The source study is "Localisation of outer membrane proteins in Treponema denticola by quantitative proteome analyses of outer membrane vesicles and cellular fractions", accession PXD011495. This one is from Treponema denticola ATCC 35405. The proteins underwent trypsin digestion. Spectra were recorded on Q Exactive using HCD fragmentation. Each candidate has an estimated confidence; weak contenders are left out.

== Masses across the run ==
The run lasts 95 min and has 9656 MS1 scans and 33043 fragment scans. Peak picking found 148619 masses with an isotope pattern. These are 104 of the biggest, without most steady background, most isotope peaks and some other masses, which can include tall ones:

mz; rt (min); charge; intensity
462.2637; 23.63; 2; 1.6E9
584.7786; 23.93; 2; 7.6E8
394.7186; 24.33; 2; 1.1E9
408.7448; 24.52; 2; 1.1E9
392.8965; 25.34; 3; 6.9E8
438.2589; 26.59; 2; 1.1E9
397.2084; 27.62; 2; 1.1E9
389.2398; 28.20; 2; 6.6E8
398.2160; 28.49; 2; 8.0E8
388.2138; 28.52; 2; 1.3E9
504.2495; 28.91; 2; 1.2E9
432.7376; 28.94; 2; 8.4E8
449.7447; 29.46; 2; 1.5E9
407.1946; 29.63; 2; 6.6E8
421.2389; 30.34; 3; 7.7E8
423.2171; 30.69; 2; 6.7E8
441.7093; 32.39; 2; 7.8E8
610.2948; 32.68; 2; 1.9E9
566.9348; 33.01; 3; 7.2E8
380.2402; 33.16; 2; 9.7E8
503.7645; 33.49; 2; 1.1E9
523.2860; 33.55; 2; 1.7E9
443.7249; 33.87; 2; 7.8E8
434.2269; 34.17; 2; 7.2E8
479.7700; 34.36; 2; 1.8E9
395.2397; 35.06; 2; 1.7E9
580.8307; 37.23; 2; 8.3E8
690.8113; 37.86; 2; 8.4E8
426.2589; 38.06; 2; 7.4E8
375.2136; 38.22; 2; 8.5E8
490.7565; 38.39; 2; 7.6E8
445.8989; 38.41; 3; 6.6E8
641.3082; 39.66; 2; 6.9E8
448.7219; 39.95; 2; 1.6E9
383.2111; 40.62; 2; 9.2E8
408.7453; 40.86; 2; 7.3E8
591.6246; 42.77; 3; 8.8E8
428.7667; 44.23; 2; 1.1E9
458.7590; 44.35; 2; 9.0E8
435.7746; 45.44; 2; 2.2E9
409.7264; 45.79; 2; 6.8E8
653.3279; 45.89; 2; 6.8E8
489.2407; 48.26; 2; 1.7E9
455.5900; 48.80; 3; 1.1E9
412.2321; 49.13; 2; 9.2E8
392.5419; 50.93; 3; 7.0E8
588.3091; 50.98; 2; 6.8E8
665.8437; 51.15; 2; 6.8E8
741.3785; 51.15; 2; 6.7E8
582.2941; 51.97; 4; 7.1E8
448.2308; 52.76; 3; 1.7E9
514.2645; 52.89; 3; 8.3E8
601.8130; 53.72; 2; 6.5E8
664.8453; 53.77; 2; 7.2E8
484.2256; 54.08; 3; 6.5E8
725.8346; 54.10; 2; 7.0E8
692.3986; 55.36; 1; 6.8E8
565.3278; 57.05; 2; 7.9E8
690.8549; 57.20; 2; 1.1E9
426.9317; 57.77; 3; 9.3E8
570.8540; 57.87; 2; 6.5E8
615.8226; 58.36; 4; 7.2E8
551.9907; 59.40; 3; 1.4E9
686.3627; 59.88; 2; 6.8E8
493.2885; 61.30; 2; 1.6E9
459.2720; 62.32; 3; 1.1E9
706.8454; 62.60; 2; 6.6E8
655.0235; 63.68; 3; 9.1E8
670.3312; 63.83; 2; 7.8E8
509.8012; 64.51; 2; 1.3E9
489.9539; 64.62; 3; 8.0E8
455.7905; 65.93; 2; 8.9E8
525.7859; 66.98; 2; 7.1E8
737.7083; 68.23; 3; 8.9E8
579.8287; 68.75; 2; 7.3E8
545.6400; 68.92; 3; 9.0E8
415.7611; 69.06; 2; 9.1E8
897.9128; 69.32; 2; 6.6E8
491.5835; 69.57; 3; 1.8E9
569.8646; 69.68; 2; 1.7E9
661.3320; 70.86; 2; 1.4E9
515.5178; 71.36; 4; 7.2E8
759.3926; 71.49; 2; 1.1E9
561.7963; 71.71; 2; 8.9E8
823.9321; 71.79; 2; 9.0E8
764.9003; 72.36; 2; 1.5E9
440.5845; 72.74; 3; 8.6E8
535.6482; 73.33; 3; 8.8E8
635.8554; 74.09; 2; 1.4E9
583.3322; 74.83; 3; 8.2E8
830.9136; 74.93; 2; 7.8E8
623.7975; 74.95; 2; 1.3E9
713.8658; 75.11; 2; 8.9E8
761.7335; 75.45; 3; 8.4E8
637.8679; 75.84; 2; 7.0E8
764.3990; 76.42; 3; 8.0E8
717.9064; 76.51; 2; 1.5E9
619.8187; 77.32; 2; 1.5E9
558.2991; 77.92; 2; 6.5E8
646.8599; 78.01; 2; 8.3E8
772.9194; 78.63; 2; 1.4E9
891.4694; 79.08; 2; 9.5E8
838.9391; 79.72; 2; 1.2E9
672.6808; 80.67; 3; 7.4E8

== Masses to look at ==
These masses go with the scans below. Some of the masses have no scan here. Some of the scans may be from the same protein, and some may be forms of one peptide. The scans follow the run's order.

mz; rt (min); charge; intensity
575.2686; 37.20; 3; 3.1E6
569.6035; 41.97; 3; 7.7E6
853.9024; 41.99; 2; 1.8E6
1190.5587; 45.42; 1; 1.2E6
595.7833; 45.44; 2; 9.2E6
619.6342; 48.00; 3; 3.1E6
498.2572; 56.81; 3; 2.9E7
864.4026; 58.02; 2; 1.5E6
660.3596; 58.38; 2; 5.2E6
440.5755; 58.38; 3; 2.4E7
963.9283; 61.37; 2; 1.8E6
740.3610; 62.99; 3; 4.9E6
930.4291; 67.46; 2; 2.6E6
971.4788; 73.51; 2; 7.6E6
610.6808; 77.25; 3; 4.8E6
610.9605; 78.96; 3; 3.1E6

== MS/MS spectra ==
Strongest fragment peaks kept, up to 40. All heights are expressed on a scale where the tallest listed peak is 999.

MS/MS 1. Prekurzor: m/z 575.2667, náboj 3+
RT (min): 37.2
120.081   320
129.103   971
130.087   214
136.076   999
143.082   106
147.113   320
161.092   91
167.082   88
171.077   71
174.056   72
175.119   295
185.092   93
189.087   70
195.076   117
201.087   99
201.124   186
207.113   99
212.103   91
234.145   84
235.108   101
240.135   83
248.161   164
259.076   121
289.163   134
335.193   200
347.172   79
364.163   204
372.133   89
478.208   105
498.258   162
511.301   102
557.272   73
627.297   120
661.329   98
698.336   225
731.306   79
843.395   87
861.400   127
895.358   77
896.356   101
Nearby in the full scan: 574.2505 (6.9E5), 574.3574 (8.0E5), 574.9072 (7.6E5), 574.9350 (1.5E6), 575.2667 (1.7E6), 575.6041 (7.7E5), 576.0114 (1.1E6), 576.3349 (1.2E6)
Interpretation: EM(+15.99)QKDTLYAEYSTK isolated at M+1
Confidence: 0.90
Peak labels:
y1	147.11
y2	248.16
y3	335.19
y4	498.26
y5	627.30
y6	698.34
y7	861.40
y1-H2O	129.10
y1-NH3	130.09
y7-H2O	843.40
b2-H2O	259.08
b6-H2O	731.31
internal ST-CO	161.09
internal ST-H2O	171.08
internal ST	189.09
internal AE	201.09
internal YA-CO	207.11
internal YA	235.11
Y immonium	136.08

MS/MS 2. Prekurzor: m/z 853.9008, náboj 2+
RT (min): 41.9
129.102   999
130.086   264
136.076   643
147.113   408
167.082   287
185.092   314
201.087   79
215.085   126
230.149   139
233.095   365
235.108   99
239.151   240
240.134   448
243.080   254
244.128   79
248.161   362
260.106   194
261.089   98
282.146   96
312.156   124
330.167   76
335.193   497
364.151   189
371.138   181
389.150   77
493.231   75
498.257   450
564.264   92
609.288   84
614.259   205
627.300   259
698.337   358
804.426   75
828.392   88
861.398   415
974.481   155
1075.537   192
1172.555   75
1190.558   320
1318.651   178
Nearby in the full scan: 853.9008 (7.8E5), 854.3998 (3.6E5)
Interpretation: EMQKDTLYAEYSTK
Confidence: 0.99
Peak labels:
y1	147.11
y2	248.16
y3	335.19
y4	498.26
y5	627.30
y6	698.34
y7	861.40
y8	974.48
y9	1075.54
y10	1190.56
y11	1318.65
b2	261.09
b3	389.15
y1-H2O	129.10
y1-NH3	130.09
y2-H2O	230.15
y5-H2O	609.29
y10-H2O	1172.56
b2-H2O	243.08
b3-H2O	371.14
b5-H2O	614.26
b7-H2O	828.39
a2	233.10
internal AE	201.09
internal YA	235.11
internal KD	244.13
internal MQ	260.11
internal DTL-H2O	312.16
internal DTL	330.17
internal YAE	364.15
internal DTLY	493.23
Y immonium	136.08

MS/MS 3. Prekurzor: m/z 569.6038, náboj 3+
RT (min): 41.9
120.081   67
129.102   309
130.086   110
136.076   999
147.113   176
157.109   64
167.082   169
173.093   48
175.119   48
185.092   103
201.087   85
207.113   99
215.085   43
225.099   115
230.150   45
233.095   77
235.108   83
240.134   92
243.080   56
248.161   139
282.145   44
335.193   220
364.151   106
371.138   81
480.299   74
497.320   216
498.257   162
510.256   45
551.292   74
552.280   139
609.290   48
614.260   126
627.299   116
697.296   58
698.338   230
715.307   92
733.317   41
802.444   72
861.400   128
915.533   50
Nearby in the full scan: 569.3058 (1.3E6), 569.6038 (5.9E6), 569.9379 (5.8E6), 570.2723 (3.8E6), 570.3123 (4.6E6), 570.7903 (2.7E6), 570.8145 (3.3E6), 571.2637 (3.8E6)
The same neutral mass as scan 2, in a different charge state and at about the same time. Shared peaks include scan 2's y1, y2, y3, y4, y5, y6 and y7.
Interpretation: EMQKDTLYAEYSTK
Confidence: 0.99
Peak labels:
y1	147.11
y2	248.16
y3	335.19
y4	498.26
y5	627.30
y6	698.34
y7	861.40
b6	733.32
y1-H2O	129.10
y1-NH3	130.09
y2-H2O	230.15
y5-H2O	609.29
b2-H2O	243.08
b3-H2O	371.14
b5-H2O	614.26
b6-H2O	715.31
a2	233.10
internal AE-CO	173.09
internal AE	201.09
internal YA-CO	207.11
internal YA	235.11
internal YAE	364.15
Y immonium	136.08

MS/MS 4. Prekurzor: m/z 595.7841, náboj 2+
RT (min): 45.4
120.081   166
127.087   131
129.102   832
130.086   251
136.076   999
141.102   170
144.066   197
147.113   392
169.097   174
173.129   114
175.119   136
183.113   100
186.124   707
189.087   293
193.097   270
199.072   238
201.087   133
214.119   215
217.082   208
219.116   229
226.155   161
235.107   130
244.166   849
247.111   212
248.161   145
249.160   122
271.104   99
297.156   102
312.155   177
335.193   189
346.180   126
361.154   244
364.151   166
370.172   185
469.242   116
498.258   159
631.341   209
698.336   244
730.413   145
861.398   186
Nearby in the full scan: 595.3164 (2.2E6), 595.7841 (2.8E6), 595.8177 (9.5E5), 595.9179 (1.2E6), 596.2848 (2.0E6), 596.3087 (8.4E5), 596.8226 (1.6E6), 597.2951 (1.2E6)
Relative to scan 2, this peptide measures about 516.23 Da lighter. The peaks in common include scan 2's y1, y2, y3, y4, y6 and y7.
Interpretation: DTLYAEYSTK
Confidence: 0.99
Peak labels:
y1	147.11
y2	248.16
y3	335.19
y4	498.26
y6	698.34
y7	861.40
b2	217.08
y1-H2O	129.10
y1-NH3	130.09
b2-H2O	199.07
b3-H2O	312.16
a2	189.09
internal YAE	364.15
Y immonium	136.08

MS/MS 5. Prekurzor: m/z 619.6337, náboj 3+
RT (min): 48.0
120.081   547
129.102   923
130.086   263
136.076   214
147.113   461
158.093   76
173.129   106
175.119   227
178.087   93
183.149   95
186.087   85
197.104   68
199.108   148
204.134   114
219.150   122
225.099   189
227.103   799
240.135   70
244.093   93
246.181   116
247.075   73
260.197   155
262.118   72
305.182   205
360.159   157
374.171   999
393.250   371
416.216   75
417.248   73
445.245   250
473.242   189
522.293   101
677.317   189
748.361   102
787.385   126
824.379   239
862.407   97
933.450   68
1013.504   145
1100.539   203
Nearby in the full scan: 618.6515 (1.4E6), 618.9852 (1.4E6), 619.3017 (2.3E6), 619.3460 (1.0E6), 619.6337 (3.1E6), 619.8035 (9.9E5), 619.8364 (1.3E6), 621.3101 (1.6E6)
Interpretation: KQFGTDANAVFNEETGK isolated at M+1
Confidence: 0.99
Peak labels:
y1	147.11
y2	204.13
y3	305.18
y7	824.38
b7	748.36
b8	862.41
b9	933.45
y1-H2O	129.10
y1-NH3	130.09
y4-H2O	416.22
b2-NH3	240.14
b2-H2O^2	120.08

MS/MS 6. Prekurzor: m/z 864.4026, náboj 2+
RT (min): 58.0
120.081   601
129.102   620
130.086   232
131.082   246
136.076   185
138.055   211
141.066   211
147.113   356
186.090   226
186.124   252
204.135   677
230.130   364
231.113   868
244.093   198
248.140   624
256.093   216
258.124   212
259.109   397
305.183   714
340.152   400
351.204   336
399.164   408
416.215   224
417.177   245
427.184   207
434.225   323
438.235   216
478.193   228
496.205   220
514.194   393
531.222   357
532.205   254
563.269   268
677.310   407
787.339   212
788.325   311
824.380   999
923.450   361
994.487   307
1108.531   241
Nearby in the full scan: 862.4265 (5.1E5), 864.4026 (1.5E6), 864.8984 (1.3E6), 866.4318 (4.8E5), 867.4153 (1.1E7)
Interpretation: QFGTDANAVFNEETGK
Confidence: 0.99
Peak labels:
y1	147.11
y2	204.14
y3	305.18
y4	434.23
y5	563.27
y6	677.31
y7	824.38
y8	923.45
y9	994.49
y10	1108.53
y1-H2O	129.10
y1-NH3	130.09
y2-H2O	186.12
y4-H2O	416.22
b2-H2O	258.12
b2-NH3	259.11
b4-NH3	417.18
b5-H2O	531.22
b5-NH3	532.21
b8-H2O	787.34
b8-NH3	788.33
a2	248.14
internal NE	244.09
F immonium	120.08

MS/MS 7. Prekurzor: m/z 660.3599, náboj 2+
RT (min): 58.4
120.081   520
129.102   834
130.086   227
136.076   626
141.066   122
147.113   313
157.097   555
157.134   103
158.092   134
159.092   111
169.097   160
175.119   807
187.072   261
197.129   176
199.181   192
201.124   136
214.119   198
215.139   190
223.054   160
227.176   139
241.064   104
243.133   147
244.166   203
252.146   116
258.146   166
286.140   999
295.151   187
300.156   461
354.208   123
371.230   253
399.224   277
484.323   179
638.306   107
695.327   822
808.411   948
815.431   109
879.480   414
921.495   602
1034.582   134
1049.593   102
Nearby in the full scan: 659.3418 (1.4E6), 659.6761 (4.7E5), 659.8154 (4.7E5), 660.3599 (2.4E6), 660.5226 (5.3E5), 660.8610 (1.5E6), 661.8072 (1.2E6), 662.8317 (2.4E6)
Interpretation: VGEIIIGYYHR
Confidence: 0.99
Peak labels:
y1	175.12
y4	638.31
y5	695.33
y6	808.41
y7	921.50
y8	1034.58
b2	157.10
b3	286.14
b4	399.22
y1-NH3	158.09
y2-NH3	295.15
a2	129.10
a3	258.15
a4	371.23
internal GE	187.07
internal II-CO	199.18
internal EI-CO	215.14
internal II	227.18
internal EI	243.13
internal GEI	300.16
Y immonium	136.08

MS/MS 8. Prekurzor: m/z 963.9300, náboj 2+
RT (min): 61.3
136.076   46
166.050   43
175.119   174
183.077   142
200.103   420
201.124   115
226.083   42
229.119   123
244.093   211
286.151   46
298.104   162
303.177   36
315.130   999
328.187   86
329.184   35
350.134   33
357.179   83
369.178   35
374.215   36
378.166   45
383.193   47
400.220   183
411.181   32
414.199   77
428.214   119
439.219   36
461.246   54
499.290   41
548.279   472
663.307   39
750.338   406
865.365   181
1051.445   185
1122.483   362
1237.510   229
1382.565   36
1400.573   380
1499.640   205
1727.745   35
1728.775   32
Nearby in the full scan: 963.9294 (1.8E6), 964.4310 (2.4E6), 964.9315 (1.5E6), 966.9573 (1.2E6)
Interpretation: AQDIVYDAWDSDSSAQR
Confidence: 0.99
Peak labels:
y1	175.12
y2	303.18
y3	374.22
y4	461.25
y5	548.28
y6	663.31
y7	750.34
y8	865.37
y9	1051.45
y10	1122.48
y11	1237.51
y12	1400.57
y13	1499.64
y15	1727.75
b2	200.10
b3	315.13
b4	428.21
y2-NH3	286.15
y12-H2O	1382.57
b2-NH3	183.08
b3-NH3	298.10
a4	400.22
internal DI-CO	201.12
internal DI	229.12
internal QD	244.09
internal DIV	328.19
internal YDA	350.13
internal QDI	357.18
internal VYD	378.17
Y immonium	136.08

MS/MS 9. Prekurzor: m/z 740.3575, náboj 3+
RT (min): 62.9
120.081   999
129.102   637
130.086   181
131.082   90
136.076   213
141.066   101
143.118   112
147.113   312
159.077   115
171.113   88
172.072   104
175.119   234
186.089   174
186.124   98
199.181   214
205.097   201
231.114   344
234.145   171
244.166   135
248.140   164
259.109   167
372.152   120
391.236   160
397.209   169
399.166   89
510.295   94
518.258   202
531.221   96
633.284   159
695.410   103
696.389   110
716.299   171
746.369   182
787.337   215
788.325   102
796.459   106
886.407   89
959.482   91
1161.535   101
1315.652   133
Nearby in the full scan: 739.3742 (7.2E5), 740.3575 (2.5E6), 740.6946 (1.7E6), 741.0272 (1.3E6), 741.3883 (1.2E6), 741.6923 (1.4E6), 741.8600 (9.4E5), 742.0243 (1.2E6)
Relative to scan 6, the neutral mass is about 491.26 Da heavier. The peaks in common include scan 6's y1. Moved by the same mass: scan 6's y2 to 695.41 (y6 here), y3 to 796.46 (y7 here), y7 to 1315.65 (y11 here).
Interpretation: QFGTDANAVFNEETGKIYSK
Confidence: 0.90
Peak labels:
y1	147.11
y2	234.15
y3	397.21
y4	510.30
y6	695.41
y7	796.46
y11	1315.65
y1-H2O	129.10
y1-NH3	130.09
b2-NH3	259.11
b5-H2O	531.22
b7-H2O	716.30
b8-H2O	787.34
b8-NH3	788.33
b9-H2O	886.41
a2	248.14
internal GT-CO	131.08
internal GT-H2O	141.07
internal AV-CO	143.12
internal GT	159.08
internal AV	171.11
internal AN	186.09
internal GK	186.12
internal DANA	372.15
F immonium	120.08
Y immonium	136.08
Probable co-eluting peptide: FGLDSGGVLDGDQAK [z=2] - b2 205.10, y5 518.26, y6 633.28, y7 746.37, y10 959.48, y12 1161.54

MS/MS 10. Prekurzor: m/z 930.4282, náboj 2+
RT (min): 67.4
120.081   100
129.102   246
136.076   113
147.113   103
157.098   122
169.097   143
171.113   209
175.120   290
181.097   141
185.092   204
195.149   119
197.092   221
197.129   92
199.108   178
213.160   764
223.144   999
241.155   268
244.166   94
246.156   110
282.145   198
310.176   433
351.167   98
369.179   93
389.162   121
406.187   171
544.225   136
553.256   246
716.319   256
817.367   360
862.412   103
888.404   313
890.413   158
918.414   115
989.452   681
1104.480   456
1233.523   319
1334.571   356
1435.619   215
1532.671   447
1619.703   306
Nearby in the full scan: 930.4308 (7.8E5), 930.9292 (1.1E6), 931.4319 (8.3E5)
Interpretation: not identified

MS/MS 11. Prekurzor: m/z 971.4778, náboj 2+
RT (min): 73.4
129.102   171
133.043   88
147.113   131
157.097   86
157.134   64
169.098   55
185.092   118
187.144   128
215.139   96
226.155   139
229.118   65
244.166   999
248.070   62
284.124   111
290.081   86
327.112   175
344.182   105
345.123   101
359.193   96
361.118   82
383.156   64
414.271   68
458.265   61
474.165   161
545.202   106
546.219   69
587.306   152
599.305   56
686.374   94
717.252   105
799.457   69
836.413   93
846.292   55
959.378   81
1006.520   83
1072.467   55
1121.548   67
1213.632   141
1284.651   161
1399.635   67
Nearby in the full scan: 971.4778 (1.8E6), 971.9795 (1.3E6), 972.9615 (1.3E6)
Interpretation: LAPSC(+57.02)EAGDELLVEVDPK
Confidence: 0.99
Peak labels:
y1	147.11
y2	244.17
y3	359.19
y4	458.27
y5	587.31
y6	686.37
y7	799.46
y11	1213.63
y1-H2O	129.10
y2-H2O	226.16
a2	157.13
internal PS-CO	157.10
internal AP	169.10
internal PS	185.09
internal VE	229.12
internal SC(+57.02)	248.07
internal C(+57.02)E	290.08
internal PSC(+57.02)-H2O	327.11
internal PSC(+57.02)	345.12
internal C(+57.02)EA	361.12
internal PSC(+57.02)E	474.17
internal PSC(+57.02)EA	545.20
C(cam) immonium	133.04

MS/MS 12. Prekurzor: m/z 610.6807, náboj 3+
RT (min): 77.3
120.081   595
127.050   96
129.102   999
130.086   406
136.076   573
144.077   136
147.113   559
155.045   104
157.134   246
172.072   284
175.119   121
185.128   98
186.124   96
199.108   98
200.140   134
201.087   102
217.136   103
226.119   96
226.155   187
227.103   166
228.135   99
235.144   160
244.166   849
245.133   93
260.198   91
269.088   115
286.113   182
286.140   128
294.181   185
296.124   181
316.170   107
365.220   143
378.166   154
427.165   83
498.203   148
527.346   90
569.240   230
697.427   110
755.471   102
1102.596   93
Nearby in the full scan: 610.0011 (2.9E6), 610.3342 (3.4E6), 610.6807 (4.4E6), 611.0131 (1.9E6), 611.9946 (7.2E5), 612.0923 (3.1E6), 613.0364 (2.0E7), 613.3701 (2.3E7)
Interpretation: NGNIYVDLGKVEGLLPK isolated at M+1
Confidence: 0.90
Peak labels:
y1	147.11
y2	244.17
y5	527.35
y7	755.47
b2	172.07
b3	286.11
y1-H2O	129.10
y1-NH3	130.09
y2-H2O	226.16
b2-NH3	155.05
b3-NH3	269.09
a2	144.08
internal DLG	286.14
internal YVD	378.17
Y immonium	136.08

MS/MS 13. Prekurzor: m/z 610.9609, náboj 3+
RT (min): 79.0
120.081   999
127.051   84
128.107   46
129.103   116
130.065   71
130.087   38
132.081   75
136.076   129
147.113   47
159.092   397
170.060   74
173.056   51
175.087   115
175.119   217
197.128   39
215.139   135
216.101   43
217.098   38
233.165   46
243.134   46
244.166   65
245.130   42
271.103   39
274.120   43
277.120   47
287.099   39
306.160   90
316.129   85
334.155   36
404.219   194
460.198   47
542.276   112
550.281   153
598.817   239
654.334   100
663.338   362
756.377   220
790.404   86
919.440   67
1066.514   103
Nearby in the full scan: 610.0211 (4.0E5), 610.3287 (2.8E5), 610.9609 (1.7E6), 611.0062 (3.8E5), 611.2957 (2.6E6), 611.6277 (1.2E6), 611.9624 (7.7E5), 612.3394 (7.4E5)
Interpretation: GDFWEIFETRPFMR
Confidence: 0.99
Peak labels:
y1	175.12
y2	306.16
y4	550.28
y6^2	404.22
y8^2	542.28
y9^2	598.82
y10^2	663.34
y11^2	756.38
b2	173.06
y6-NH3	790.40
y7-NH3	919.44
y8-NH3	1066.51
y10-H2O^2	654.33
internal EI-CO	215.14
internal EI	243.13
internal PF	245.13
internal FE	277.12
internal WE	316.13
internal FW	334.16
F immonium	120.08
W immonium	159.09

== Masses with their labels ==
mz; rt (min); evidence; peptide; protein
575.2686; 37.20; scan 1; EM(+15.99)QKDTLYAEYSTK isolated at M+1; nusA
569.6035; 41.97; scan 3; EMQKDTLYAEYSTK; nusA
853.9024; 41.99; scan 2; EMQKDTLYAEYSTK; nusA
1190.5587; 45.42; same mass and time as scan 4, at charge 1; DTLYAEYSTK; nusA
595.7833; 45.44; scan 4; DTLYAEYSTK; nusA
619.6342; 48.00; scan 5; KQFGTDANAVFNEETGK isolated at M+1; nusA
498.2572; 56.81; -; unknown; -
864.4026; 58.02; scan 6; QFGTDANAVFNEETGK; nusA
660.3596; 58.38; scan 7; VGEIIIGYYHR; nusA
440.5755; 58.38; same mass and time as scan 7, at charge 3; VGEIIIGYYHR; nusA
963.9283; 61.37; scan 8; AQDIVYDAWDSDSSAQR; Uncharacterized protein (Q73J35)
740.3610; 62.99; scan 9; QFGTDANAVFNEETGKIYSK; nusA
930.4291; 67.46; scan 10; unknown; -
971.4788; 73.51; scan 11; LAPSC(+57.02)EAGDELLVEVDPK; nusA
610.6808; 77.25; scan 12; NGNIYVDLGKVEGLLPK isolated at M+1; nusA
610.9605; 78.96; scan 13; GDFWEIFETRPFMR; Uncharacterized protein (Q73J35)

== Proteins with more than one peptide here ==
- Scans 1, 2, 3, 4, 5, 6, 7, 9, 11 and 12: 8 peptides of Transcription termination/antitermination protein NusA (nusA, Q73NP5). These scans cover residues 37-57, 79-96, 116-140 and 143-159 of its 495 residues.
- Scans 8 and 13: 2 peptides of Uncharacterized protein (TDE_2741, Q73J35). These scans cover residues 22-38 and 94-107 of its 259 residues.